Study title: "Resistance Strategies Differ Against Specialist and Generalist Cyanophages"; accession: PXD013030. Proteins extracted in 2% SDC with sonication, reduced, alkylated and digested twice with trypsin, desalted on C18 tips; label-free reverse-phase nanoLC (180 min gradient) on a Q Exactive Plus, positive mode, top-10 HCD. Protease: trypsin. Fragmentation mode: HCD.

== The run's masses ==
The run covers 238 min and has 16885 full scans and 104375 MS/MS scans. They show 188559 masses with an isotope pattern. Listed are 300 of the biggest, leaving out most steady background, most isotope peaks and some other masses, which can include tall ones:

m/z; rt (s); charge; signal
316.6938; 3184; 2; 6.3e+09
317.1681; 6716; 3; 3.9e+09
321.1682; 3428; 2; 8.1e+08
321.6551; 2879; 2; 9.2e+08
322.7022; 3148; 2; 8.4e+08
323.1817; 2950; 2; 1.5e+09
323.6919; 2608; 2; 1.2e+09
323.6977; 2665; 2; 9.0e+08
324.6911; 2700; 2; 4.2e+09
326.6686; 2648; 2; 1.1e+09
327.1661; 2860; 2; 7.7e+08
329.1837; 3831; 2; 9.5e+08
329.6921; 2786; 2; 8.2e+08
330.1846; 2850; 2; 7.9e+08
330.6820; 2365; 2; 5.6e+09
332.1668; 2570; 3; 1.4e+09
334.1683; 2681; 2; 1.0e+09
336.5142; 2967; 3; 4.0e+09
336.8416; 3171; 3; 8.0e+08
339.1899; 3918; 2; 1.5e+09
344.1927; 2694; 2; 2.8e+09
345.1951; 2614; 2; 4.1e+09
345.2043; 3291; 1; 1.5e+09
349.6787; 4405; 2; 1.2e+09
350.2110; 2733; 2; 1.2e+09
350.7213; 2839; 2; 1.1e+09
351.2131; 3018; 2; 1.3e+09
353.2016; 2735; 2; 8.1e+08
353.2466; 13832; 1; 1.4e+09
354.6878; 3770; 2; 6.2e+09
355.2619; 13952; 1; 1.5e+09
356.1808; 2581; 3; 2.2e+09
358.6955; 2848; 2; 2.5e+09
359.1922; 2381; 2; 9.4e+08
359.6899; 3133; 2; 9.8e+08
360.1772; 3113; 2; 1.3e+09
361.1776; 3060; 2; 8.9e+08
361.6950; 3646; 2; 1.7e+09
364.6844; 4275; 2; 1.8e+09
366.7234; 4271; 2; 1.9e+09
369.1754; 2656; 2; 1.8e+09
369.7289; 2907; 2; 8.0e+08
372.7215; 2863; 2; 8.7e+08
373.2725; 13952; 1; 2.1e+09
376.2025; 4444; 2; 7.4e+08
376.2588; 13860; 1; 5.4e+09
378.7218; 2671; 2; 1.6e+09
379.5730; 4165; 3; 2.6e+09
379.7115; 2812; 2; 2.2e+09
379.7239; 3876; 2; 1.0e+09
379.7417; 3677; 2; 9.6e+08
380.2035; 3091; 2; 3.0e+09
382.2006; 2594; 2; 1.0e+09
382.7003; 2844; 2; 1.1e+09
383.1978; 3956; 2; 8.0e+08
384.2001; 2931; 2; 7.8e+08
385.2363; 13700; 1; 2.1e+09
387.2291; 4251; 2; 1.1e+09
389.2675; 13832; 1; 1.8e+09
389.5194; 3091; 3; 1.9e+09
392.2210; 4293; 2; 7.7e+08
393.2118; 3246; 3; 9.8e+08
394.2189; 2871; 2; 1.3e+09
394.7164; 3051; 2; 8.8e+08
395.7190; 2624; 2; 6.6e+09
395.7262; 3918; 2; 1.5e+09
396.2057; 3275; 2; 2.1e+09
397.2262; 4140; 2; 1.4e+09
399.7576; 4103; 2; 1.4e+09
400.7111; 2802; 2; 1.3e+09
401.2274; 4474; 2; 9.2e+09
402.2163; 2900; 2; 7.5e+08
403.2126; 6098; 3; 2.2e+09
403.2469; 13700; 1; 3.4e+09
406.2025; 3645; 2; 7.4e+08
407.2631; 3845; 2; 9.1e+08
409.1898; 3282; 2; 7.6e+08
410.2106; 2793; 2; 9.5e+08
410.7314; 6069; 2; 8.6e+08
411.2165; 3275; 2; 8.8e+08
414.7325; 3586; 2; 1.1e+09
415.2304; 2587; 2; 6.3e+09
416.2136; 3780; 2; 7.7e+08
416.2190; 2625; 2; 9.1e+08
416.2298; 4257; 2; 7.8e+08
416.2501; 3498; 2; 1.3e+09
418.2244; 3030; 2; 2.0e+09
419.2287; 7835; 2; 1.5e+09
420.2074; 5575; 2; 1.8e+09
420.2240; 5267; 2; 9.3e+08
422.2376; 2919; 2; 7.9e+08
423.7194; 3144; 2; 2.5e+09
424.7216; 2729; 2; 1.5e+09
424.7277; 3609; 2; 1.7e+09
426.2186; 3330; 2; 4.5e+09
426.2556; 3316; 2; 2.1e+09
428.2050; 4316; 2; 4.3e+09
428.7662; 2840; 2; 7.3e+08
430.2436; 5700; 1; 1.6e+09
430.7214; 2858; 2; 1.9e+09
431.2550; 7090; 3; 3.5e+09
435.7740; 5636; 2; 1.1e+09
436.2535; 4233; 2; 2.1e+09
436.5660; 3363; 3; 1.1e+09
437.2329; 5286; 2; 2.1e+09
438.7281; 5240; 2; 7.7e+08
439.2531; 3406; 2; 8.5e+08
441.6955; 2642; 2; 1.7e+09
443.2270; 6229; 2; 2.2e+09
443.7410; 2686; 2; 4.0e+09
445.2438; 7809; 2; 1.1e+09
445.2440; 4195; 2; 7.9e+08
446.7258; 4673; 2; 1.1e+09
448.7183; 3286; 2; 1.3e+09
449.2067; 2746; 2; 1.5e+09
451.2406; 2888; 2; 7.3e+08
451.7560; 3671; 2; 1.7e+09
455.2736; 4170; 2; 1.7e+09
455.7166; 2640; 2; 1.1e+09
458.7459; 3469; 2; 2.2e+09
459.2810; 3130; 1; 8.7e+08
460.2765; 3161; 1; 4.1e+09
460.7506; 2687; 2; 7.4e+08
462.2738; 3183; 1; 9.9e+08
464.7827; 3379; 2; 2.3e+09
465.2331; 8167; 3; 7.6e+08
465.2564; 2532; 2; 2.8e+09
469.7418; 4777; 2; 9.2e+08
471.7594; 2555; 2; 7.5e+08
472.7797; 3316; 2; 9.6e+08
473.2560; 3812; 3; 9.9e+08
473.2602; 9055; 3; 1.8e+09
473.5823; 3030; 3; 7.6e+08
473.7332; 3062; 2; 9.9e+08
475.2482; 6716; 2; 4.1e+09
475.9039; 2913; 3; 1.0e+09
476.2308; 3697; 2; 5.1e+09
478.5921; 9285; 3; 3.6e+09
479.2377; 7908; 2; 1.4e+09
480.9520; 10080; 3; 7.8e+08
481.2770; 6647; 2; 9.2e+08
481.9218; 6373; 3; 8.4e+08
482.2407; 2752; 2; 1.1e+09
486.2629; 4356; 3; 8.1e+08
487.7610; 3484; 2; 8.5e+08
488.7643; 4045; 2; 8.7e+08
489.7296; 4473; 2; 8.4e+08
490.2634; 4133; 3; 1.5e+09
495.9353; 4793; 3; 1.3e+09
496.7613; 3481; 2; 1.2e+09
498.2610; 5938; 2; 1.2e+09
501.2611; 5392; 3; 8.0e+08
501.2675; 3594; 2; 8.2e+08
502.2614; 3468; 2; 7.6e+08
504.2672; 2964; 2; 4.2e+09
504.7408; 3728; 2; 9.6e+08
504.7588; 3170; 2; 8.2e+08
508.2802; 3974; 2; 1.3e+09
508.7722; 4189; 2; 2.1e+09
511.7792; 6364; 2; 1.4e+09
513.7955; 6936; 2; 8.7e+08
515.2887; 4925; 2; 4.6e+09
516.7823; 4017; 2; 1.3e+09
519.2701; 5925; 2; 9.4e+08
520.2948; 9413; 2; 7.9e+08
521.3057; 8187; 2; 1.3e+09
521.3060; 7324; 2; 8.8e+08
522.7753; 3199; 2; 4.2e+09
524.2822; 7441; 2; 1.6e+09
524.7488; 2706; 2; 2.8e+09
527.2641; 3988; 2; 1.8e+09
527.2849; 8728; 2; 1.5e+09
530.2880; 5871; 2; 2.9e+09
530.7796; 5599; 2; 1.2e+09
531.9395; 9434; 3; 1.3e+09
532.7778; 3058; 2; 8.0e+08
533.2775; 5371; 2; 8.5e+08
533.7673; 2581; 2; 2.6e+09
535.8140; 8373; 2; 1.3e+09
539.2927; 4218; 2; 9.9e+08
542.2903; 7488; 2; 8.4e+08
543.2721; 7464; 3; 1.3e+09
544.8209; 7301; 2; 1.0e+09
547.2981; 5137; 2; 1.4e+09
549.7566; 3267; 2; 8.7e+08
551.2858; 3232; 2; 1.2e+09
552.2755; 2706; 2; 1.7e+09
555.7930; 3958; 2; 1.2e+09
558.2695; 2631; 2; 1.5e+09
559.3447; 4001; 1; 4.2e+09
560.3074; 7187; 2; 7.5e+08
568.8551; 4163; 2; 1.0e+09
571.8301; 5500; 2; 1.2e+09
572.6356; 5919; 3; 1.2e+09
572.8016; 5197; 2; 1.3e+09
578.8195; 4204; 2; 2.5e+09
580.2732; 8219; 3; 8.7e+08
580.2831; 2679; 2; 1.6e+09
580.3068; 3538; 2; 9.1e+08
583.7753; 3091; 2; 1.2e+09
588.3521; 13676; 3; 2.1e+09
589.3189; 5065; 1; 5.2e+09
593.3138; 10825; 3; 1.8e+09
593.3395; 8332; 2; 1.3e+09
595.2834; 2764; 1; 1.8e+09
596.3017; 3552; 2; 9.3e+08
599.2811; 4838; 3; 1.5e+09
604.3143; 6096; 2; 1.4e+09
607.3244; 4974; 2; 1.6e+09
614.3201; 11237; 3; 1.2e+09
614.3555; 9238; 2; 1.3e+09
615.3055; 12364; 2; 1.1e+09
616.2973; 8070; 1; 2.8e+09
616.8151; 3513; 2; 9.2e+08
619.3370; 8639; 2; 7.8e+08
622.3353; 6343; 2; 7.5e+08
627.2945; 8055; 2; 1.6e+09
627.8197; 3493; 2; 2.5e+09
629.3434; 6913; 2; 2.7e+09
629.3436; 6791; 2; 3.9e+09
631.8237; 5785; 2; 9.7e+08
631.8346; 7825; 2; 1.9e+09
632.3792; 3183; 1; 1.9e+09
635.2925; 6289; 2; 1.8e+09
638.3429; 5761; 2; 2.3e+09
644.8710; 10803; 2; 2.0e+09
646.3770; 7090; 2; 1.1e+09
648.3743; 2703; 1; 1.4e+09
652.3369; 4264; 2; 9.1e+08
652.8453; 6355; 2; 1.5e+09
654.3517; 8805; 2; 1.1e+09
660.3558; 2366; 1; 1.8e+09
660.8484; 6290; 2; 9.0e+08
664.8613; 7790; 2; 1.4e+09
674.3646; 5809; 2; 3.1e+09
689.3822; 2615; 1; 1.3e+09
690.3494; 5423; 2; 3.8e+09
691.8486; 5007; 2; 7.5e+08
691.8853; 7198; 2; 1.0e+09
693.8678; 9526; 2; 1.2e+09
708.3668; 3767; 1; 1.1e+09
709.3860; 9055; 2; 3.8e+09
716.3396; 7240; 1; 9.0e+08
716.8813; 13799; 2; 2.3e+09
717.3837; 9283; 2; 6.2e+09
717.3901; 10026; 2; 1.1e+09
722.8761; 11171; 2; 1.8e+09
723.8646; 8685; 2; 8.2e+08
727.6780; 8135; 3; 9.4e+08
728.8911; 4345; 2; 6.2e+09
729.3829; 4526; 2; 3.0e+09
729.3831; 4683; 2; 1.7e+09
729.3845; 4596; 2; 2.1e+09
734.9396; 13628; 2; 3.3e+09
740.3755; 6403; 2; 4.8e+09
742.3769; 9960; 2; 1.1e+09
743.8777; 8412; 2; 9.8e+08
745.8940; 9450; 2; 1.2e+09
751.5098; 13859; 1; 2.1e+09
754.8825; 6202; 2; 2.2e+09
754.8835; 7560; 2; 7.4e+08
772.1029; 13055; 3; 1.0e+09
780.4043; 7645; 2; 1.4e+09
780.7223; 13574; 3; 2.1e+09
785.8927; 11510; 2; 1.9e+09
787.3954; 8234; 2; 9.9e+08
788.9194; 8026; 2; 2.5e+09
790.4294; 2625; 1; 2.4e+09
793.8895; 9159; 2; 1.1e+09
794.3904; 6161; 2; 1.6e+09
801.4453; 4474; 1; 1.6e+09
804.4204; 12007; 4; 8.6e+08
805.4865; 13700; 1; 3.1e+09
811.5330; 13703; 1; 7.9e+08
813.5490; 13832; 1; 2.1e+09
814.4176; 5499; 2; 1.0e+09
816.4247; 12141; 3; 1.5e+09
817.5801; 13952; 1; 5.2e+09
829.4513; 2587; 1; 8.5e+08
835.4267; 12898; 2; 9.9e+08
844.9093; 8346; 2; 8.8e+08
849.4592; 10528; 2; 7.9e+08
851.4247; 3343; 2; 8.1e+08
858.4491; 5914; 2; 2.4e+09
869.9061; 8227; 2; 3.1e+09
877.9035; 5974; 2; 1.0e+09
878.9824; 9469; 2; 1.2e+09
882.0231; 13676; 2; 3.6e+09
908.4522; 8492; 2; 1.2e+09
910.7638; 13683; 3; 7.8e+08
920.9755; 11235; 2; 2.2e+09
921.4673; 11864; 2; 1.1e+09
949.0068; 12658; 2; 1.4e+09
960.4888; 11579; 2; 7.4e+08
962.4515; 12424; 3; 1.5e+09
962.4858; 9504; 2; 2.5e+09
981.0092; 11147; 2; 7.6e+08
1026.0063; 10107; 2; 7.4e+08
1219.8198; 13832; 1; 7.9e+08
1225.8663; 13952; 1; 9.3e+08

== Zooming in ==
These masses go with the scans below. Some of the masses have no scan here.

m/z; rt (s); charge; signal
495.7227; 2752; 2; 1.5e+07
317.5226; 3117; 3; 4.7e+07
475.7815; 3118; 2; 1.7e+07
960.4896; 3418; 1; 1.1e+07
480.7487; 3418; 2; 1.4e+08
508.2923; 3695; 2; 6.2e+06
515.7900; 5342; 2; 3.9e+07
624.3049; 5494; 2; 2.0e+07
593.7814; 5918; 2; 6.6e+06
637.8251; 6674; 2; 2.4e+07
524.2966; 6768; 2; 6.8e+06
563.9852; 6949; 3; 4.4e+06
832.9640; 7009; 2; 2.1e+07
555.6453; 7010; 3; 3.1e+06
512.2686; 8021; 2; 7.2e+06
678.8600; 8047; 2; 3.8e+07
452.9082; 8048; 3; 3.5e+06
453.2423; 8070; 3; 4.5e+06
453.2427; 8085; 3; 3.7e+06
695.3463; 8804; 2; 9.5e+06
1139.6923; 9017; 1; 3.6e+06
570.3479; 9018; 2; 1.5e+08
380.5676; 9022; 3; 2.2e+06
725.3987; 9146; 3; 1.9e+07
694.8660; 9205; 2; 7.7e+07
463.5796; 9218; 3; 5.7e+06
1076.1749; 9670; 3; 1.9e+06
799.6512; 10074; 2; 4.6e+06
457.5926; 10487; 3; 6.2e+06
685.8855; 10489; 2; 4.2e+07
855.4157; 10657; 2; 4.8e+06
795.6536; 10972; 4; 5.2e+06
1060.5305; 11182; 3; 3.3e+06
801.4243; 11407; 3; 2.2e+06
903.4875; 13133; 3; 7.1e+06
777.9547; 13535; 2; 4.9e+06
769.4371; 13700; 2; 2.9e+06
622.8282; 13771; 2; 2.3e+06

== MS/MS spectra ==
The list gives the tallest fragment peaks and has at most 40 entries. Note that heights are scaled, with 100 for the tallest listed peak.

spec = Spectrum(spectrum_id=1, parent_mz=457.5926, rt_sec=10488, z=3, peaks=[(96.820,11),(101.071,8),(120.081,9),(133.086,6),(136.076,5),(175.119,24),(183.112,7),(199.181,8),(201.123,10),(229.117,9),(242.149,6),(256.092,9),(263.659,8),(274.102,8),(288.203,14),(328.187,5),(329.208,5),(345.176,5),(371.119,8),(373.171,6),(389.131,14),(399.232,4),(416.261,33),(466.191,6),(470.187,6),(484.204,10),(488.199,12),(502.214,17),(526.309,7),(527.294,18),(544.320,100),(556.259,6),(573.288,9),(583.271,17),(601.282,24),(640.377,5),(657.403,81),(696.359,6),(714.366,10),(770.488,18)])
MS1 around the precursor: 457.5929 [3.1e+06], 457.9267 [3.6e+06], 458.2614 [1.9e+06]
Explained peaks:
mz,ion
175.119,y1
288.203,y2
416.261,y3
544.320,y4
657.403,y5
329.208,y5^2+
770.488,y6
229.117,b2
502.214,b5
601.282,b6
714.366,b7
399.232,y3-NH3
526.309,y4-H2O
527.294,y4-NH3
640.377,y5-NH3
484.204,b5-H2O
583.271,b6-H2O
696.359,b7-H2O
201.123,a2
573.288,a6
242.149,internal-LQ
256.092,internal-DGT-H2O
274.102,internal-DGT
328.187,internal-DVL
373.171,internal-GTDV
389.131,internal-DGTD
101.071,Q immonium
Peptide call: LDGTDVLLQQLR (prob. 99%)

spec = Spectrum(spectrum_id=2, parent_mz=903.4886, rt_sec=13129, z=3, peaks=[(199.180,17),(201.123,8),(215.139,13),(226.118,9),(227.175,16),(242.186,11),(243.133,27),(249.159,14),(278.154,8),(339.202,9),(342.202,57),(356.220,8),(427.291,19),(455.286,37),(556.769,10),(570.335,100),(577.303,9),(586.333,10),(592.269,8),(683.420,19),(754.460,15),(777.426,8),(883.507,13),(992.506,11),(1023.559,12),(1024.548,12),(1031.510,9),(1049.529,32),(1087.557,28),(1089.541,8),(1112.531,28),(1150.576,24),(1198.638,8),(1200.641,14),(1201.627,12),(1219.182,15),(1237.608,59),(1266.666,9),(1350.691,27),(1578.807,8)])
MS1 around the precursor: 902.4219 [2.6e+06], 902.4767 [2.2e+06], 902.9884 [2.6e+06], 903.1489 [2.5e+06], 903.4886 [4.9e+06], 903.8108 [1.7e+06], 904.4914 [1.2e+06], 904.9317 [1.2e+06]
Explained peaks: -
Peptide call: unknown

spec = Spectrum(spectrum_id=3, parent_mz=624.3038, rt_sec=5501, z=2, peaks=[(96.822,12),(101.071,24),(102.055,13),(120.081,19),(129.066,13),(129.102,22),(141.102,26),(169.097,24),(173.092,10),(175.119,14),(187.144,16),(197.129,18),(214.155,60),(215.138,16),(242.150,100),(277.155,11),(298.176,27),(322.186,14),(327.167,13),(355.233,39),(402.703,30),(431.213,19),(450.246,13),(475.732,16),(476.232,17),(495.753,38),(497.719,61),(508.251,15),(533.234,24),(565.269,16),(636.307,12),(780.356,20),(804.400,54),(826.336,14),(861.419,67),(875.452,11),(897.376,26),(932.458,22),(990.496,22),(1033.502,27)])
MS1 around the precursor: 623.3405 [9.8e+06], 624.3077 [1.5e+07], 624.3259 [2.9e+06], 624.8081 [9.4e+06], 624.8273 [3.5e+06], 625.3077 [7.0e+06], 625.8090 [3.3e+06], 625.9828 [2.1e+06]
Explained peaks:
mz,ion
175.119,y1
322.186,y2
565.269,y4
780.356,y6
990.496,y8
495.753,y8^2+
129.066,b2
101.071,a2
102.055,E immonium
120.081,F immonium
Peptide call: GAEPLSQQDFR (prob. 99%)

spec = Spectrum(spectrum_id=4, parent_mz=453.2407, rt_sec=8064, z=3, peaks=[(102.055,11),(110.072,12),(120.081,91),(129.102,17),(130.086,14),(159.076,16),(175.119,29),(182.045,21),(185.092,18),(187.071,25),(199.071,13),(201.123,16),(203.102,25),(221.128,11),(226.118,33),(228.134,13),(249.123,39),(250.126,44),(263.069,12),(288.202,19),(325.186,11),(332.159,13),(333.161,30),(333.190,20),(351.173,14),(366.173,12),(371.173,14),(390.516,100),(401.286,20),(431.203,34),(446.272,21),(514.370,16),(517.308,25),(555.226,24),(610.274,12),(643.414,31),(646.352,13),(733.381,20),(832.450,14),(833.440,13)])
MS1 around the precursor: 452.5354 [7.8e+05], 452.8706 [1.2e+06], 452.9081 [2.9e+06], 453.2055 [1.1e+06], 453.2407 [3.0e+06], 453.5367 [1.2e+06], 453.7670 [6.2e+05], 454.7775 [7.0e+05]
Explained peaks:
mz,ion
175.119,y1
333.190,y3
446.272,y4
517.308,y5
646.352,y6
733.381,y7
832.450,y8
187.071,b2
159.076,a2
102.055,E immonium
Peptide call: GELPQVSEALASR selected as M+1 (prob. 98%)

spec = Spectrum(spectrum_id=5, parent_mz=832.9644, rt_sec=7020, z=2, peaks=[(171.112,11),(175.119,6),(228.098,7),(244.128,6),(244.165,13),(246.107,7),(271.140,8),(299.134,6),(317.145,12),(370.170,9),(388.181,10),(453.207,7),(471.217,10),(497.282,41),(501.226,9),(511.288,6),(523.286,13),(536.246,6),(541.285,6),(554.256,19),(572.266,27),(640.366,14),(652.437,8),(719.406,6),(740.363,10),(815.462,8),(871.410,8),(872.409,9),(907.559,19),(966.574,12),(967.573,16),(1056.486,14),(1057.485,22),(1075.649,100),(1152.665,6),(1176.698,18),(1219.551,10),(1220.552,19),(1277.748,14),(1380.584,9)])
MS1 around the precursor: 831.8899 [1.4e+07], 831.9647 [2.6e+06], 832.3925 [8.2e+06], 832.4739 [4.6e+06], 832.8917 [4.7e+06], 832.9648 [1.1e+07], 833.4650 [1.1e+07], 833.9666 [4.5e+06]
Explained peaks:
mz,ion
244.165,y2
652.437,y6
907.559,y9
1075.649,y11
1176.698,y12
1277.748,y13
246.107,b3
317.145,b4
388.181,b5
228.098,b3-H2O
299.134,b4-H2O
370.170,b5-H2O
471.217,b6-H2O
572.266,b7-H2O
244.128,internal-AAT
Peptide call: SSAAATTPAPSAPVVLPK (prob. 90%)

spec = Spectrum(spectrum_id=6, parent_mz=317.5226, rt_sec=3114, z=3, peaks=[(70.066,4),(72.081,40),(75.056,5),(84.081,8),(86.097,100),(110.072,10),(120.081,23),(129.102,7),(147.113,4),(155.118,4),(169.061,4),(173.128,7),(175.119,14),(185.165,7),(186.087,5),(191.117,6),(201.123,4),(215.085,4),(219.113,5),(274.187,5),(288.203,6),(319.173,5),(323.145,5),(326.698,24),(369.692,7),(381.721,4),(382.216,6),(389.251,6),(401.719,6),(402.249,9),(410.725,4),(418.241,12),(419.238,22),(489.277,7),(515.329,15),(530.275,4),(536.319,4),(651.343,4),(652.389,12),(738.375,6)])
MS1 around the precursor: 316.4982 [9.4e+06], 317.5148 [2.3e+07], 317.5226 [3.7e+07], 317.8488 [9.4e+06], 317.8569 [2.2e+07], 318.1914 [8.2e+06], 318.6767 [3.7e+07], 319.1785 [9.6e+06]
Explained peaks:
mz,ion
175.119,y1
274.187,y2
402.249,y3
515.329,y4
652.389,y5
326.698,y5^2+
419.238,y7^2+
382.216,y6-NH3^2+
410.725,y7-NH3^2+
186.087,internal-GQ
323.145,internal-GQH
72.081,V immonium
86.097,L/I immonium
110.072,H immonium
Peptide call: LGQHLQVR (prob. 99%)

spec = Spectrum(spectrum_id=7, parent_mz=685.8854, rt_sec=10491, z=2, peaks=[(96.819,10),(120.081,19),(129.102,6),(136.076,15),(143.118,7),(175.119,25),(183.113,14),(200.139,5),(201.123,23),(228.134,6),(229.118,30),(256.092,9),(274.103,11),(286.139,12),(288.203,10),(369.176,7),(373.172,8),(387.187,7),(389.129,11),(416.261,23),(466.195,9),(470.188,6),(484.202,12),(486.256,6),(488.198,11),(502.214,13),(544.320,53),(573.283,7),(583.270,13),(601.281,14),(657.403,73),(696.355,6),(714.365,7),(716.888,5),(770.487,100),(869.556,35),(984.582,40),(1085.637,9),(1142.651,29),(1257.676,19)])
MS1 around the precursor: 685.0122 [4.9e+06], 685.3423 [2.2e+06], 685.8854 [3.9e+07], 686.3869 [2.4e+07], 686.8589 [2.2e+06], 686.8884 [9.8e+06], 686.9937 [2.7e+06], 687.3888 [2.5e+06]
The same neutral mass as scan 1, at another charge and at about the same time. Shared peaks include scan 1's b6, b7, y1, y2, y3, y4, y5 and y6.
Explained peaks:
mz,ion
175.119,y1
288.203,y2
416.261,y3
544.320,y4
657.403,y5
770.487,y6
869.556,y7
984.582,y8
1085.637,y9
1142.651,y10
1257.676,y11
229.118,b2
286.139,b3
387.187,b4
502.214,b5
601.281,b6
714.365,b7
369.176,b4-H2O
484.202,b5-H2O
583.270,b6-H2O
696.355,b7-H2O
201.123,a2
573.283,a6
256.092,internal-DGT-H2O
274.103,internal-DGT
373.172,internal-GTDV
389.129,internal-DGTD
Peptide call: LDGTDVLLQQLR (prob. 99%)

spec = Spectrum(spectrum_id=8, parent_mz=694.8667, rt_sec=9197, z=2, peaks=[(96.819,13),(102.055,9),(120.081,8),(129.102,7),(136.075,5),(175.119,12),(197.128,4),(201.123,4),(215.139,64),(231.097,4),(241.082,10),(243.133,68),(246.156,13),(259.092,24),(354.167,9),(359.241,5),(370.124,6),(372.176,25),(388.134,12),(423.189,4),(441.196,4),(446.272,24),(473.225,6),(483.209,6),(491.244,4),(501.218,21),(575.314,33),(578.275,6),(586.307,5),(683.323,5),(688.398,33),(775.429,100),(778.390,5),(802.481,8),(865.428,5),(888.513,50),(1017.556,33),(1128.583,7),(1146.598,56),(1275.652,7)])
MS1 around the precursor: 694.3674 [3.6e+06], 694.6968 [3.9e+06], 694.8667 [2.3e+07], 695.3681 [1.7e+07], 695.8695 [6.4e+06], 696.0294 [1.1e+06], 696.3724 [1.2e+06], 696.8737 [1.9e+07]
Explained peaks:
mz,ion
175.119,y1
246.156,y2
359.241,y3
446.272,y4
575.314,y5
688.398,y6
775.429,y7
888.513,y8
1017.556,y9
1146.598,y10
1275.652,y11
243.133,b2
372.176,b3
501.218,b4
1128.583,y10-H2O
354.167,b3-H2O
483.209,b4-H2O
683.323,b6-H2O
215.139,a2
473.225,a4
201.123,internal-LS
231.097,internal-EE-CO
241.082,internal-EE-H2O
259.092,internal-EE
370.124,internal-EEE-H2O
388.134,internal-EEE
102.055,E immonium
Peptide call: LEEELSLESIAR (prob. 99%)
Probably co-isolated: LLHPELVIDDASSLSDTQK (3+, m/z 694.36): y4 491.244, y5 578.275, y7 778.390, b7 802.481, y8 865.428

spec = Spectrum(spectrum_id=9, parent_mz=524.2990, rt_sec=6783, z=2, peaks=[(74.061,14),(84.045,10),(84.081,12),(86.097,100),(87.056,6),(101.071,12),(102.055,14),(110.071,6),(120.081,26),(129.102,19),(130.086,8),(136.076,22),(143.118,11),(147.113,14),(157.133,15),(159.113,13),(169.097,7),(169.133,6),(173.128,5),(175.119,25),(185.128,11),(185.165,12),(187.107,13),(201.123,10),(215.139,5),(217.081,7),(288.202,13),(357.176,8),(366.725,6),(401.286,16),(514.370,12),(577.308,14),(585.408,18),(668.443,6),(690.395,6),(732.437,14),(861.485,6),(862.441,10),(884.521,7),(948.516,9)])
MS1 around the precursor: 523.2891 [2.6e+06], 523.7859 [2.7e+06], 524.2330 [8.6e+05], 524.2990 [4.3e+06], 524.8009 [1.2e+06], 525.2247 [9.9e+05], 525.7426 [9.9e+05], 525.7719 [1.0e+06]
Explained peaks:
mz,ion
175.119,y1
288.202,y2
401.286,y3
514.370,y4
585.408,y5
732.437,y6
366.725,y6^2+
861.485,y7
948.516,y8
187.107,b2
668.443,y6-CH4SO
884.521,y8-CH4SO
169.097,b2-H2O
159.113,a2
217.081,internal-SE
84.045,E-H2O immonium
86.097,L/I immonium
102.055,E immonium
Peptide call: VSEM[Oxidation]ALLLR (prob. 99%)
Probably co-isolated: IAGDLPASFR (2+, m/z 523.78): b2 185.128, b4 357.176, y5 577.308, y6 690.395, y8 862.441

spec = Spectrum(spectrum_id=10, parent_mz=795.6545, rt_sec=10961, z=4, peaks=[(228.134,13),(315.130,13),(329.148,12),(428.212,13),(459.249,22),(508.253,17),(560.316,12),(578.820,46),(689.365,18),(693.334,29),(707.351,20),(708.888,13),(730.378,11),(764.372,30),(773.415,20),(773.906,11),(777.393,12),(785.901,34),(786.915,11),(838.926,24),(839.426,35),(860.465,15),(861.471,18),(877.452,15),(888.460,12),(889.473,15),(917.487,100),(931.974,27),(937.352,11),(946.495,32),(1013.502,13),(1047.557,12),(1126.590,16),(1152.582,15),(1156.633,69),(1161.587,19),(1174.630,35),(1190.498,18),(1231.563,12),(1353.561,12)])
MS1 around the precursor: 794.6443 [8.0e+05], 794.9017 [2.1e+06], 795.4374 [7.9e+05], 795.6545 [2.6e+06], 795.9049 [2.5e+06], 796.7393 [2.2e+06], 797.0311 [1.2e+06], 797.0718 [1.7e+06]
Explained peaks:
mz,ion
508.253,y4
693.334,y6
764.372,y7
877.452,y8
1174.630,y11
708.888,y14^2+
773.415,y15^2+
838.926,y16^2+
888.460,y17^2+
931.974,y18^2+
1156.633,y11-H2O
578.820,y11-H2O^2+
315.130,internal-NAE
839.426,y16^2+ iso1
Peptide call: VVGIDLGTTNSC[Carbamidomethyl]VSVMEGGKPTVIANAEGFR selected as M+1 (prob. 90%)

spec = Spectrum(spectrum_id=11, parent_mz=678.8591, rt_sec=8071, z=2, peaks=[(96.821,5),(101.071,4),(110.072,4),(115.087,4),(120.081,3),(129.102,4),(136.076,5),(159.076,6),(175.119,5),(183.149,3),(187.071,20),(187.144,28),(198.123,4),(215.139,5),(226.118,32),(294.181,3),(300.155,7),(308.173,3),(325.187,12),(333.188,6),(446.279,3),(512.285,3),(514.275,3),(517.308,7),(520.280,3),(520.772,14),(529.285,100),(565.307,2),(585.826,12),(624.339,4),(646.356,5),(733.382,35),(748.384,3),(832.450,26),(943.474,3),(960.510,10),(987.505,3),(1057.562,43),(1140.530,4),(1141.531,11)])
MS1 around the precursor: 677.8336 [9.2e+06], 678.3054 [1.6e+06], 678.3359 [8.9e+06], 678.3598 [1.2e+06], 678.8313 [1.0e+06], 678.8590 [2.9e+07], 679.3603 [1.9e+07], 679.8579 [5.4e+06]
Explained peaks:
mz,ion
175.119,y1
333.188,y3
517.308,y5
646.356,y6
733.382,y7
832.450,y8
960.510,y9
1057.562,y10
529.285,y10^2+
585.826,y11^2+
187.071,b2
300.155,b3
624.339,b6
520.280,y10-H2O^2+
520.772,y10-NH3^2+
159.076,a2
198.123,internal-PQ-CO
226.118,internal-PQ
325.187,internal-PQV
101.071,Q immonium
Peptide call: GELPQVSEALASR (prob. 99%)

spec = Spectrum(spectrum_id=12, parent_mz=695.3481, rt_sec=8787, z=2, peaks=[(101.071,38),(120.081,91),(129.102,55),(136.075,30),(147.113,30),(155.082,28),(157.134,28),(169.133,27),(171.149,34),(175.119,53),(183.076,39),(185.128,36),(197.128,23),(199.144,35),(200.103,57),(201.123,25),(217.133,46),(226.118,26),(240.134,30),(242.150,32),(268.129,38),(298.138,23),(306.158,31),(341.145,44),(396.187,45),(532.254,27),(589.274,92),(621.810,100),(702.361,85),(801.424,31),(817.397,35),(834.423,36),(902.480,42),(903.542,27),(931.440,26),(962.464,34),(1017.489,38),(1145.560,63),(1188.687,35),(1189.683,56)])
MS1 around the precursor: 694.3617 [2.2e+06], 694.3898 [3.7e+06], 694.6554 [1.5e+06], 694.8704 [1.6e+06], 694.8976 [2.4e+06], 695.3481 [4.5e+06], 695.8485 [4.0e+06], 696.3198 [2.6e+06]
Explained peaks:
mz,ion
175.119,y1
306.158,y2
532.254,y4
589.274,y5
702.361,y6
902.480,y8
1145.560,y11
621.810,y12^2+
217.133,a2
155.082,internal-PG
201.123,internal-TV
226.118,internal-PGA
341.145,internal-PGAD
120.081,F immonium
Peptide call: FPGADTVLGPEMR (prob. 99%)

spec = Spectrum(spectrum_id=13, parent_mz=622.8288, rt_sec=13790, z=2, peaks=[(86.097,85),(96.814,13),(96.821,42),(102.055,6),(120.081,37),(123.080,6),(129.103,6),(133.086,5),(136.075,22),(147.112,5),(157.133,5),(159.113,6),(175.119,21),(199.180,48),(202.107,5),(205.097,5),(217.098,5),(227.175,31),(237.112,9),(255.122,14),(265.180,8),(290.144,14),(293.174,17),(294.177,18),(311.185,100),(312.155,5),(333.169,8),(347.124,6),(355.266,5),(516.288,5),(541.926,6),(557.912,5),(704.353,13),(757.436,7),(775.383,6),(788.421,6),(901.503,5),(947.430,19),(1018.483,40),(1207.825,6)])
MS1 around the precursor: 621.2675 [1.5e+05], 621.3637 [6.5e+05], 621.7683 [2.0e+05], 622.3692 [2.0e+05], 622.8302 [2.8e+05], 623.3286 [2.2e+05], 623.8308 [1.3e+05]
Explained peaks: -
Peptide call: unassigned

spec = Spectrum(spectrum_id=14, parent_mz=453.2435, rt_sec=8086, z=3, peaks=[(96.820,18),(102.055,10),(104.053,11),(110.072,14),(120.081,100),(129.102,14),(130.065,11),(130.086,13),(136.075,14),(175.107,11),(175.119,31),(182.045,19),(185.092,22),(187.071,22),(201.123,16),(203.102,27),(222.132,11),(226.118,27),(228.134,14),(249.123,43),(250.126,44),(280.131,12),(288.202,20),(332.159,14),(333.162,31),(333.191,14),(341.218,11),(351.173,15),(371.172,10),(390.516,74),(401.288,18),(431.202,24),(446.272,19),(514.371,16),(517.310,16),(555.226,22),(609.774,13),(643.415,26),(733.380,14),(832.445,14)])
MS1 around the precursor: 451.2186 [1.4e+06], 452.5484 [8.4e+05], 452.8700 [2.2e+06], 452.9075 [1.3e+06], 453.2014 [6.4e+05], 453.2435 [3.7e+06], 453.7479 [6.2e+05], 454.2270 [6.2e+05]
Explained peaks:
mz,ion
175.119,y1
333.191,y3
446.272,y4
517.310,y5
733.380,y7
832.445,y8
187.071,b2
102.055,E immonium
Peptide call: GELPQVSEALASR selected as M+1 (prob. 90%)

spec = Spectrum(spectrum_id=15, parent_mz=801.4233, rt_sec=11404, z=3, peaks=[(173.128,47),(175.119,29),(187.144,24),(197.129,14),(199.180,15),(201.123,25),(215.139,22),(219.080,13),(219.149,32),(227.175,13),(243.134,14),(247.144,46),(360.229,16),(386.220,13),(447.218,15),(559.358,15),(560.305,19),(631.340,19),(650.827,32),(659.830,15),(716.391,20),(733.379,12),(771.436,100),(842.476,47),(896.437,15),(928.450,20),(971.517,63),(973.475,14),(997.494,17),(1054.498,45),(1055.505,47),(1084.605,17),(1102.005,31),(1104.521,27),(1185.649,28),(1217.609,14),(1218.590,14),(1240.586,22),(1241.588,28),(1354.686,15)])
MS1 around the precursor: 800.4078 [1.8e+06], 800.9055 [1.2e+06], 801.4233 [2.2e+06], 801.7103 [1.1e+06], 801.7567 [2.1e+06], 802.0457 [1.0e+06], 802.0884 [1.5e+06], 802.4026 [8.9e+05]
Explained peaks:
mz,ion
175.119,y1
559.358,y5
771.436,y7
386.220,y7^2+
842.476,y8
971.517,y9
1084.605,y10
1185.649,y11
219.080,b2
1104.521,b10
1217.609,b11
659.830,b12^2+
650.827,b12-H2O^2+
Peptide call: M[Oxidation]AEALTKDDLITIEAPDILASR (prob. 90%)

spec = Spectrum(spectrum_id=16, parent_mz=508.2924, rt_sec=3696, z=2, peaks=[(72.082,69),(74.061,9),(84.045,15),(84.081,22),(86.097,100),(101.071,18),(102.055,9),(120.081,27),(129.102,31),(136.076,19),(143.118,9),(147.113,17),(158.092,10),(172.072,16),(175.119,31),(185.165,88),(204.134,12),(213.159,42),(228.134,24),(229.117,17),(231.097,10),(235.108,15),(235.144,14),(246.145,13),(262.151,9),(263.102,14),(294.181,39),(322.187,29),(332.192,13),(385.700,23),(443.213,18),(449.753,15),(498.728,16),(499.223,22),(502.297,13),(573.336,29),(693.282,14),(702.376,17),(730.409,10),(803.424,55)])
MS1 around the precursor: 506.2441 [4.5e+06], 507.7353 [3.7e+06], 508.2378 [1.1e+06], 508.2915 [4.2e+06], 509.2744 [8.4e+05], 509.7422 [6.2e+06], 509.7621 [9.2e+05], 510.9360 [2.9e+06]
Explained peaks:
mz,ion
147.113,y1
204.134,y2
332.192,y3
702.376,y7
129.102,y1-H2O
74.061,a1
72.082,V immonium
84.045,E-H2O immonium
84.081,K-NH3 immonium
86.097,L/I immonium
101.071,Q immonium
102.055,E immonium
Peptide call: TLVGLAEQGK (prob. 90%)

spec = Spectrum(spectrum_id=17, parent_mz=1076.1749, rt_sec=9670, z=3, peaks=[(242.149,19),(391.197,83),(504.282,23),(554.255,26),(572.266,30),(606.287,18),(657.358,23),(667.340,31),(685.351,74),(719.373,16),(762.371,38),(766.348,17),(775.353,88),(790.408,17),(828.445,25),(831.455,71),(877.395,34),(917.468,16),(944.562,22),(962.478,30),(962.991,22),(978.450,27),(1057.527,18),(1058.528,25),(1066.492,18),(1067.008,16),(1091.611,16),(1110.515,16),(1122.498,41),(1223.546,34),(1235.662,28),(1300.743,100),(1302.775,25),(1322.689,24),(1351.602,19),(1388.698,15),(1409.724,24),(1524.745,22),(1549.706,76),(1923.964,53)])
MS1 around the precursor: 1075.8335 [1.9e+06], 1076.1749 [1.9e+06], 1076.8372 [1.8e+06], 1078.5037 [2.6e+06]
Explained peaks:
mz,ion
762.371,y8
877.395,y9
978.450,y10
1122.498,y12
1223.546,y13
1351.602,y15
1549.706,y17
775.353,y17^2+
606.287,b6
719.373,b7
790.408,b8
766.348,y17-H2O^2+
1057.527,b11-NH3
1058.528,b11-NH3 iso1
Peptide call: TAQAYALANGLGIQDGMPTGATGSTN[Deamidated]GGSVEASR selected as M+2 (prob. 65%)

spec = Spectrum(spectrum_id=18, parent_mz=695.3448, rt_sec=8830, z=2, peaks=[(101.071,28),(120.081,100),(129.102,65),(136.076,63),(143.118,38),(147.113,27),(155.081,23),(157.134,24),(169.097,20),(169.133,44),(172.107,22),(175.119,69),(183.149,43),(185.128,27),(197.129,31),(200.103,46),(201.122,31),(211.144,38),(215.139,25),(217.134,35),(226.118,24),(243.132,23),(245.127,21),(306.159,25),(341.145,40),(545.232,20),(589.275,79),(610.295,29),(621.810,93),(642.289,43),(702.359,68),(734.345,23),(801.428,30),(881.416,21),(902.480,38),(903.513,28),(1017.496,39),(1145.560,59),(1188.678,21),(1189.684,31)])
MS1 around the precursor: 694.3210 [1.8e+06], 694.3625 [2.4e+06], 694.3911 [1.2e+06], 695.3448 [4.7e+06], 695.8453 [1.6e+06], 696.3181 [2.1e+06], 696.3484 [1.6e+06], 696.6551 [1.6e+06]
Same precursor as scan 12. The peaks in common include scan 12's y1, y2, y5, y6, y8, y11 and y12^2+.
Explained peaks:
mz,ion
175.119,y1
306.159,y2
589.275,y5
702.359,y6
902.480,y8
1017.496,y9
1145.560,y11
621.810,y12^2+
245.127,b2
217.134,a2
155.081,internal-PG
201.122,internal-TV
226.118,internal-PGA
341.145,internal-PGAD
120.081,F immonium
Peptide call: FPGADTVLGPEMR (prob. 99%)

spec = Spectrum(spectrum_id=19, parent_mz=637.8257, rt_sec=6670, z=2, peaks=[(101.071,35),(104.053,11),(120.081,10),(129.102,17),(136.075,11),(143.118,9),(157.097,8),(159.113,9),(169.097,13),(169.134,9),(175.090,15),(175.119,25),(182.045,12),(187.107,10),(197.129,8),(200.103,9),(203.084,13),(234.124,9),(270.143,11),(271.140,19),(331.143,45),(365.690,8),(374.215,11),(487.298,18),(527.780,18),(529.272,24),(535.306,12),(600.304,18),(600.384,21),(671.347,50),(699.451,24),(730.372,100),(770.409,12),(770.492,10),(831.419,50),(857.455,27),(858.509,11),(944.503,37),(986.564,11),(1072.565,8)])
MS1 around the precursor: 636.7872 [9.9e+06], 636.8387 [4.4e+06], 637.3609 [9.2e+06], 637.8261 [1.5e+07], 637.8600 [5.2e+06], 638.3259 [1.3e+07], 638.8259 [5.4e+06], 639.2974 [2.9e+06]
Explained peaks:
mz,ion
175.119,y1
730.372,y6
365.690,y6^2+
831.419,y7
944.503,y8
1072.565,y9
203.084,b2
331.143,b3
527.780,y9-H2O^2+
175.090,a2
200.103,internal-AQ
101.071,Q immonium
104.053,M immonium
Peptide call: MAQLTPEELSR (prob. 99%)

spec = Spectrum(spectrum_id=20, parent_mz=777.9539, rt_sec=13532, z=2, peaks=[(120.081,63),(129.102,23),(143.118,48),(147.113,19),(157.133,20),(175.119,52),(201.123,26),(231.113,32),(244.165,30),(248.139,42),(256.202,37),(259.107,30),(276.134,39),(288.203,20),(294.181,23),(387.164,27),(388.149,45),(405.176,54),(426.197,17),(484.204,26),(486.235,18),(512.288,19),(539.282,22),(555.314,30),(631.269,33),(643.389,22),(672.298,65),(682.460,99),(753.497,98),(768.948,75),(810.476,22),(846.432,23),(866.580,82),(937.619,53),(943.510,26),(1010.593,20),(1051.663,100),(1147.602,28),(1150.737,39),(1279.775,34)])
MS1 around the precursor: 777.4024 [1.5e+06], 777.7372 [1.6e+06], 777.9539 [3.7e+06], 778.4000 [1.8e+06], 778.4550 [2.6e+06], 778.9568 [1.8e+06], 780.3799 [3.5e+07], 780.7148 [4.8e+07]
Explained peaks:
mz,ion
175.119,y1
682.460,y6
753.497,y7
866.580,y8
937.619,y9
1051.663,y10
1150.737,y11
1279.775,y12
276.134,b2
405.176,b3
259.107,b2-NH3
387.164,b3-H2O
388.149,b3-NH3
486.235,b4-H2O
672.298,b6-NH3
248.139,a2
768.948,precursor-H2O^2+
120.081,F immonium
Peptide call: QFEVNALAPLLLAR (prob. 99%)

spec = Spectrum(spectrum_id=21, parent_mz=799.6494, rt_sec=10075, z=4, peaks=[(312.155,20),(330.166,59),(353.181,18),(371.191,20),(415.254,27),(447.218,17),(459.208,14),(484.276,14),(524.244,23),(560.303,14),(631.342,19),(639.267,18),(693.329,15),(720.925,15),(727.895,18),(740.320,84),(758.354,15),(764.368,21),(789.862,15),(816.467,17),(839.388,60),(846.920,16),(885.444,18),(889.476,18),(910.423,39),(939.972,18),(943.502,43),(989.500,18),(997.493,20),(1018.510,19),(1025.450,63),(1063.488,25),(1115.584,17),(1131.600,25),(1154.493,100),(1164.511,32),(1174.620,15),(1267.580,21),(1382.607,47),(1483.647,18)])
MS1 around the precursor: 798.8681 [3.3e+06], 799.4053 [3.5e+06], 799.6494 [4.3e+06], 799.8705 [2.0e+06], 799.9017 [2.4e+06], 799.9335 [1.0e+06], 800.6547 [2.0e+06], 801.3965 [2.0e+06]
Explained peaks:
mz,ion
693.329,y6
764.368,y7
1174.620,y11
846.920,y16^2+
939.972,y18^2+
989.500,y19^2+
484.276,b5
Peptide call: VVGIDLGTTNSC[Carbamidomethyl]VSVM[Oxidation]EGGKPTVIANAEGFR selected as M+1 (prob. 50%) or VVGIDLGTTN[Deamidated]SC[Carbamidomethyl]VSVM[Oxidation]EGGKPTVIANAEGFR (prob. 10%)

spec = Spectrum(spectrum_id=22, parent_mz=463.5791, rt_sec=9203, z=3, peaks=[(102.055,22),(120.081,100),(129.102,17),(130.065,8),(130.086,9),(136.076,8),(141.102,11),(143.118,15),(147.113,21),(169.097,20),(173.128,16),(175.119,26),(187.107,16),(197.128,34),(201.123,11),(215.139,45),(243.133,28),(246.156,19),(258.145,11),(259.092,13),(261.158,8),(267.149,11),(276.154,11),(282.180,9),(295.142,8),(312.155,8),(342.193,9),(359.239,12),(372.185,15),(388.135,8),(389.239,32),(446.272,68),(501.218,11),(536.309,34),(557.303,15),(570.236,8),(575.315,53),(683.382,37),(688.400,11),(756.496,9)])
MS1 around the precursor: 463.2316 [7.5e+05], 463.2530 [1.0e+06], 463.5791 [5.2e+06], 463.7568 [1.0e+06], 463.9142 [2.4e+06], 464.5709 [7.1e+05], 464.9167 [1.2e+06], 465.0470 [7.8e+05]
Same neutral mass as scan 8, in a different charge state and at about the same time. The peaks in common include that scan's b2, b4, y1, y2, y3, y4, y5 and y6.
Explained peaks:
mz,ion
175.119,y1
246.156,y2
359.239,y3
446.272,y4
575.315,y5
688.400,y6
243.133,b2
501.218,b4
557.303,y5-H2O
215.139,a2
388.135,internal-EEE
102.055,E immonium
Peptide call: LEEELSLESIAR (prob. 99%)

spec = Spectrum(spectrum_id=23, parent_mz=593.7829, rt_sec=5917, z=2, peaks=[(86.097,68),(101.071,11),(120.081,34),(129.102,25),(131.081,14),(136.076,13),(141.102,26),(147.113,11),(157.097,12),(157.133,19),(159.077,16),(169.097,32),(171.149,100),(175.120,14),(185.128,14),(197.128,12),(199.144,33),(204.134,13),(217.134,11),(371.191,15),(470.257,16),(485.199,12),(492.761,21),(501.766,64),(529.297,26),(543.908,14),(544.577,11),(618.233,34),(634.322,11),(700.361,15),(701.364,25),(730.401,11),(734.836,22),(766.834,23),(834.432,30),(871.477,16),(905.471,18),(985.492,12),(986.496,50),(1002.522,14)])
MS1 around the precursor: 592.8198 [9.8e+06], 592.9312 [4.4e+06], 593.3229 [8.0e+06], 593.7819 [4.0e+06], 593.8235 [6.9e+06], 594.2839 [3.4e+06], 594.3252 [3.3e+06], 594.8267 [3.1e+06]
Explained peaks:
mz,ion
618.233,y6
157.097,b2
470.257,b5
129.102,a2
86.097,L/I immonium
Peptide call: VGALEVPASNDD (prob. 90%)

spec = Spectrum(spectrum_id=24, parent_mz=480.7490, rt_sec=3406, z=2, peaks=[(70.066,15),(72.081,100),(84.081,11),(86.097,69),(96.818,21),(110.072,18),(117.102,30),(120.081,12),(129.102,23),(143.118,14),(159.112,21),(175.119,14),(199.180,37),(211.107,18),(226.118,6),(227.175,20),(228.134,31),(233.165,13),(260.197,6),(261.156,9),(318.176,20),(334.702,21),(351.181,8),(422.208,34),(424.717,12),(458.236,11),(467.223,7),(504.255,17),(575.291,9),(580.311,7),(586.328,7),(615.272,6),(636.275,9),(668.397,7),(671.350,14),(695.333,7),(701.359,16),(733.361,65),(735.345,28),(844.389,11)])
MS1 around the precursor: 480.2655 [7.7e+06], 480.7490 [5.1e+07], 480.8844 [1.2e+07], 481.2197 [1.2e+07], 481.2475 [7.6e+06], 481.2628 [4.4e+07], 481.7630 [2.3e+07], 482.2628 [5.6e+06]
Explained peaks:
mz,ion
261.156,y3
318.176,y4
504.255,y5
575.291,y6
733.361,y8
228.134,b2
129.102,y1-H2O
844.389,y9-NH3
422.208,y9-H2O^2+
211.107,b2-NH3
72.081,V immonium
84.081,K-NH3 immonium
Peptide call: VQGTAWGGGK (prob. 99%)

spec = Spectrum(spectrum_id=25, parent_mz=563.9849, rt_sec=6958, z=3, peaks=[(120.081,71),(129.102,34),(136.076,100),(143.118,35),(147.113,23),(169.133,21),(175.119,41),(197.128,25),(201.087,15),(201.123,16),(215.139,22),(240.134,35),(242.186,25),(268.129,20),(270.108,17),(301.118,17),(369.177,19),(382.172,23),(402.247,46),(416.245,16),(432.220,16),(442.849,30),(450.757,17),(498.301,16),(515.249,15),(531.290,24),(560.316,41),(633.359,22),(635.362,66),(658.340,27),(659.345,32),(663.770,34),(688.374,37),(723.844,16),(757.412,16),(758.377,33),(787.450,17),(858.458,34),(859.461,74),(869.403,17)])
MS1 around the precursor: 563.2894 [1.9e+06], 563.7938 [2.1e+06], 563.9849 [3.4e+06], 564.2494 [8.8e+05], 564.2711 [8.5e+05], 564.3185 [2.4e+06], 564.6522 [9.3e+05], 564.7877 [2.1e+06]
Explained peaks:
mz,ion
175.119,y1
432.220,y4
531.290,y5
659.345,y6
859.461,y8
498.301,b4
635.362,b5
416.245,b7^2+
450.757,b8-H2O^2+
Peptide call: LRLDHPVSLQVEAGR (prob. 99%)

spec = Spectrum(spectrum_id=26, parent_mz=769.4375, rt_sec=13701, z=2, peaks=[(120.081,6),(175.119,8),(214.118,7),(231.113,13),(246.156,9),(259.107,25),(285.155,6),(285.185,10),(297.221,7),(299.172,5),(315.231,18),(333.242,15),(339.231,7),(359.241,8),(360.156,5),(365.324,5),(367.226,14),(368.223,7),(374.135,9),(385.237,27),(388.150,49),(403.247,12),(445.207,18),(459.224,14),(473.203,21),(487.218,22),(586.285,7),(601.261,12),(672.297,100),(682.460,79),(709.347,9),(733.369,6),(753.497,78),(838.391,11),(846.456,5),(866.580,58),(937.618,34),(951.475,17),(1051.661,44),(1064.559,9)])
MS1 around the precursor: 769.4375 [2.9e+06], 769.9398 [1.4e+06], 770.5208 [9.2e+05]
Compared with scan 20, the neutral mass is about 17.03 Da lighter. The peaks in common include scan 20's y1, y6, y7, y8, y9 and y10. Moved by the same mass: scan 20's b2 to 259.107, b3 to 388.150.
Explained peaks:
mz,ion
175.119,y1
246.156,y2
359.241,y3
682.460,y6
753.497,y7
866.580,y8
937.618,y9
1051.661,y10
259.107,b2
388.150,b3
487.218,b4
601.261,b5
672.297,b6
231.113,a2
360.156,a3
459.224,a4
214.118,internal-VN
285.155,internal-VNA
299.172,internal-NAL
120.081,F immonium
Peptide call: [Gln->pyro-Glu]-QFEVNALAPLLLAR (prob. 99%)

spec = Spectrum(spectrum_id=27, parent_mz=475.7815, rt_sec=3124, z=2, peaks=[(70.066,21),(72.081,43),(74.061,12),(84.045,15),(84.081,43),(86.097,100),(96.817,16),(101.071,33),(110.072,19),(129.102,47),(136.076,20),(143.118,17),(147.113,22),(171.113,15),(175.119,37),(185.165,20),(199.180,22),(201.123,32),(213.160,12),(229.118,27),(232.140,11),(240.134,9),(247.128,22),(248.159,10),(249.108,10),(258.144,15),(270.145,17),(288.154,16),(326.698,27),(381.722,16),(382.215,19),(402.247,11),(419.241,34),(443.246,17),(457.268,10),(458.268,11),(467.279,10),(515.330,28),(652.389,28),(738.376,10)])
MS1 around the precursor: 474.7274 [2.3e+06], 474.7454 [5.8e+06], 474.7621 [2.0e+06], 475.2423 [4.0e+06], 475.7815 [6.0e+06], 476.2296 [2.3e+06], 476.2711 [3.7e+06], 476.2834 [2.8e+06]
Same neutral mass as scan 6, in a different charge state and at about the same time. Shared peaks include that scan's y1, y3, y4, y5, y5^2+ and y7^2+.
Explained peaks:
mz,ion
175.119,y1
402.247,y3
515.330,y4
652.389,y5
326.698,y5^2+
419.241,y7^2+
171.113,b2
382.215,y6-NH3^2+
143.118,a2
72.081,V immonium
84.045,Q-NH3 immonium
86.097,L/I immonium
101.071,Q immonium
110.072,H immonium
Peptide call: LGQHLQVR (prob. 99%)

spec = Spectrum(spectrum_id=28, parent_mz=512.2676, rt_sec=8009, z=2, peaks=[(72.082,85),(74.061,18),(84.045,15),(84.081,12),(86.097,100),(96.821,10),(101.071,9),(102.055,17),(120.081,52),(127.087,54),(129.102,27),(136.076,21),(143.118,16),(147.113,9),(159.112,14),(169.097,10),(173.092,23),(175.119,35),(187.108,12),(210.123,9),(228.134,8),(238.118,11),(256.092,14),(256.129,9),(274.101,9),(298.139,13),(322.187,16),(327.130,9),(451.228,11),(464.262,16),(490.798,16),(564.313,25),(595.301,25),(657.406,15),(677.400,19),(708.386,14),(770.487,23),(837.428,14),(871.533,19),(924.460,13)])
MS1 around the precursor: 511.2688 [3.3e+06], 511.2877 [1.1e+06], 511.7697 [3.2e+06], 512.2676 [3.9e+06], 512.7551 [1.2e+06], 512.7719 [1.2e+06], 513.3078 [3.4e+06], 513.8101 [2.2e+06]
Explained peaks:
mz,ion
175.119,y1
464.262,y4
595.301,y5
708.386,y6
837.428,y7
924.460,y8
187.108,b2
169.097,b2-H2O
298.139,b3-H2O
159.112,a2
72.082,V immonium
84.045,E-H2O immonium
86.097,L/I immonium
102.055,E immonium
120.081,F immonium
Peptide call: VSELMAFAR (prob. 99%)

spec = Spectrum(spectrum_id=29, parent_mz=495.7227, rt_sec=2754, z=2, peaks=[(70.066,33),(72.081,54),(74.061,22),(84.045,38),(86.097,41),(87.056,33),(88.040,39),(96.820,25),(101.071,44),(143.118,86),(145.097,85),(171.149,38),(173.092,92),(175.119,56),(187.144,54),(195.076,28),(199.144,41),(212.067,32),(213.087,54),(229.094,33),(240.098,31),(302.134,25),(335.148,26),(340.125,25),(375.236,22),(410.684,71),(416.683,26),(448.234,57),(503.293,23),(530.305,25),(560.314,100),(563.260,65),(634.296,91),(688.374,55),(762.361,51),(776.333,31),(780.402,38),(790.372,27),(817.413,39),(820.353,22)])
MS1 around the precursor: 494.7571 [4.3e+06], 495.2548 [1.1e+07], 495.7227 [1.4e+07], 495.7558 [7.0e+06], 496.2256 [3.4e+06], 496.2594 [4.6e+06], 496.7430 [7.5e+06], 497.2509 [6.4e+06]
Explained peaks:
mz,ion
175.119,y1
335.148,y2
448.234,y3
563.260,y4
634.296,y5
762.361,y6
229.094,b2
212.067,b2-NH3
340.125,b3-NH3
87.056,a1
84.045,Q-NH3 immonium
86.097,L/I immonium
88.040,D immonium
101.071,Q immonium
Peptide call: NNQADLC[Carbamidomethyl]R (prob. 99%)
Probably co-isolated: TAEQGGASLR (2+, m/z 495.25): b2 173.092, b3 302.134, y3 375.236, y5 503.293, y6 560.314, y7 688.374, y8 817.413

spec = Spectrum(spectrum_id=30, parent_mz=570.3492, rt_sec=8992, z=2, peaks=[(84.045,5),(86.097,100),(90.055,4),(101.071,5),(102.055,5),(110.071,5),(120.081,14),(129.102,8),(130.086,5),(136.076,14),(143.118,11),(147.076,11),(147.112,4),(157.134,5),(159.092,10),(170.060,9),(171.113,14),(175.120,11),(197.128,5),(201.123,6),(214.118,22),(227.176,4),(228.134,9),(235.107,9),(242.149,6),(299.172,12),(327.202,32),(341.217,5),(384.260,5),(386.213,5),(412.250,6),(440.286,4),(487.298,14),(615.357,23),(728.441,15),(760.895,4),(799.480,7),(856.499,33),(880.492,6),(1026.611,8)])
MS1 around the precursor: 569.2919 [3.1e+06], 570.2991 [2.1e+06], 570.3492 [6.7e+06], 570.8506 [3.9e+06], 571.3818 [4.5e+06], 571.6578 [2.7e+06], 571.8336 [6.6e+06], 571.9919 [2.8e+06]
Explained peaks:
mz,ion
175.120,y1
487.298,y5
615.357,y6
728.441,y7
799.480,y8
856.499,y9
1026.611,y11
171.113,b2
341.217,b4
143.118,a2
228.134,internal-GIG
242.149,internal-IQ
299.172,internal-IQG
84.045,Q-NH3 immonium
86.097,L/I immonium
101.071,Q immonium
Peptide call: IGIGAIQGLAAR (prob. 99%)

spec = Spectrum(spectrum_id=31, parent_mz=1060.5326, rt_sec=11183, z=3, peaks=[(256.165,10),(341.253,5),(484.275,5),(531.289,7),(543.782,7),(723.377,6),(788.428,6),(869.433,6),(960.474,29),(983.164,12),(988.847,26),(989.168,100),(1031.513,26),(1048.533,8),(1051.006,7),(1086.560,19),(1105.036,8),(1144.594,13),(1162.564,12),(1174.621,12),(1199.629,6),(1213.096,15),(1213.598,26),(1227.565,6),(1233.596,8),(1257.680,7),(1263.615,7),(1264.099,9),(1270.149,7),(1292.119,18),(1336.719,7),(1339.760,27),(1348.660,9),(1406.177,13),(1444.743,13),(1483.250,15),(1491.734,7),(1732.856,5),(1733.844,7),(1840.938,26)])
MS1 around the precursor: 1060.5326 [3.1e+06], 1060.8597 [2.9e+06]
Explained peaks:
mz,ion
1174.621,y11
1105.036,y21^2+
1162.564,y22^2+
1213.096,y23^2+
1263.615,y24^2+
1292.119,y25^2+
1348.660,y26^2+
1406.177,y27^2+
256.165,b3
484.275,b5
1213.598,y23^2+ iso1
Peptide call: VVGIDLGTTN[Deamidated]SC[Carbamidomethyl]VSVMEGGKPTVIANAEGFR (prob. 85%)

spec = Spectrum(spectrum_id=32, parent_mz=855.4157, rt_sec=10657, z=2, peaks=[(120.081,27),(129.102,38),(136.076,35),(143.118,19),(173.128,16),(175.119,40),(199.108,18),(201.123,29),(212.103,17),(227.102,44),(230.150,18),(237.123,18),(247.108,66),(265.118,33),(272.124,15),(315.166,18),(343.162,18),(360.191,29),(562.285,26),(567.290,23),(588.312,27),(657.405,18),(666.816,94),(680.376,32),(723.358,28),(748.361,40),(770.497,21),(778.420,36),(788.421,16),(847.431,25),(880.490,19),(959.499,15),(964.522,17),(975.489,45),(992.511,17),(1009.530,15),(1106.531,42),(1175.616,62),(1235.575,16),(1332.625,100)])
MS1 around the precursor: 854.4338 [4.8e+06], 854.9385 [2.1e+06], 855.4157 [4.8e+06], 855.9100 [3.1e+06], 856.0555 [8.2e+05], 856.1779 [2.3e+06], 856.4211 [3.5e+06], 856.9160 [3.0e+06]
Explained peaks:
mz,ion
562.285,y5
748.361,y6
847.431,y7
975.489,y9
1106.531,y10
1332.625,y12
666.816,y12^2+
723.358,y13^2+
265.118,b2
1235.575,b11
129.102,y1-H2O
201.123,y2-NH3
247.108,b2-H2O
360.191,b3-H2O
237.123,a2
199.108,internal-PE-CO
227.102,internal-PE
136.076,Y immonium
Peptide call: YTLPEMGAVWSEQAK (prob. 99%)

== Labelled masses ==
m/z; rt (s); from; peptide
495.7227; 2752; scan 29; NNQADLC[Carbamidomethyl]R
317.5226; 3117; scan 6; LGQHLQVR
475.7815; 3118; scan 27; LGQHLQVR
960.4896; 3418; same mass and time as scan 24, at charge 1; VQGTAWGGGK
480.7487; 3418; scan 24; VQGTAWGGGK
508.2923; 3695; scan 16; TLVGLAEQGK
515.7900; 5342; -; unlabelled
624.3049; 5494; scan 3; GAEPLSQQDFR
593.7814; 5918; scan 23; VGALEVPASNDD
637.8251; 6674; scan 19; MAQLTPEELSR
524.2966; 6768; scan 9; VSEM[Oxidation]ALLLR
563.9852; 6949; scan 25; LRLDHPVSLQVEAGR
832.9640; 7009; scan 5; SSAAATTPAPSAPVVLPK
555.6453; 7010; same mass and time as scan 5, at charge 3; SSAAATTPAPSAPVVLPK
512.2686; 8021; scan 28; VSELMAFAR
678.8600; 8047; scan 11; GELPQVSEALASR
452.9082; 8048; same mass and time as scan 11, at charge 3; GELPQVSEALASR
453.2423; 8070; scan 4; GELPQVSEALASR selected as M+1
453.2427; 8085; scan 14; GELPQVSEALASR selected as M+1
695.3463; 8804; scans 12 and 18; FPGADTVLGPEMR
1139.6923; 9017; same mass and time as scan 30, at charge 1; IGIGAIQGLAAR
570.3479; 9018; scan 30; IGIGAIQGLAAR
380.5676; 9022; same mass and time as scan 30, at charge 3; IGIGAIQGLAAR
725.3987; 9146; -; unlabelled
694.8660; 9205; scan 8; LEEELSLESIAR
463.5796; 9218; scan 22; LEEELSLESIAR
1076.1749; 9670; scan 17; TAQAYALANGLGIQDGMPTGATGSTN[Deamidated]GGSVEASR selected as M+2 (uncertain)
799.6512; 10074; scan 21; VVGIDLGTTNSC[Carbamidomethyl]VSVM[Oxidation]EGGKPTVIANAEGFR selected as M+1 (only a guess)
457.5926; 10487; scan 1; LDGTDVLLQQLR
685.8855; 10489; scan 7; LDGTDVLLQQLR
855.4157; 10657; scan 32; YTLPEMGAVWSEQAK
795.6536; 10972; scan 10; VVGIDLGTTNSC[Carbamidomethyl]VSVMEGGKPTVIANAEGFR selected as M+1
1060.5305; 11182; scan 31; VVGIDLGTTN[Deamidated]SC[Carbamidomethyl]VSVMEGGKPTVIANAEGFR
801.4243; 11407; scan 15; M[Oxidation]AEALTKDDLITIEAPDILASR
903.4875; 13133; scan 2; unlabelled
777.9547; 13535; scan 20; QFEVNALAPLLLAR
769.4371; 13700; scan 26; [Gln->pyro-Glu]-QFEVNALAPLLLAR
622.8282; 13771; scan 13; unlabelled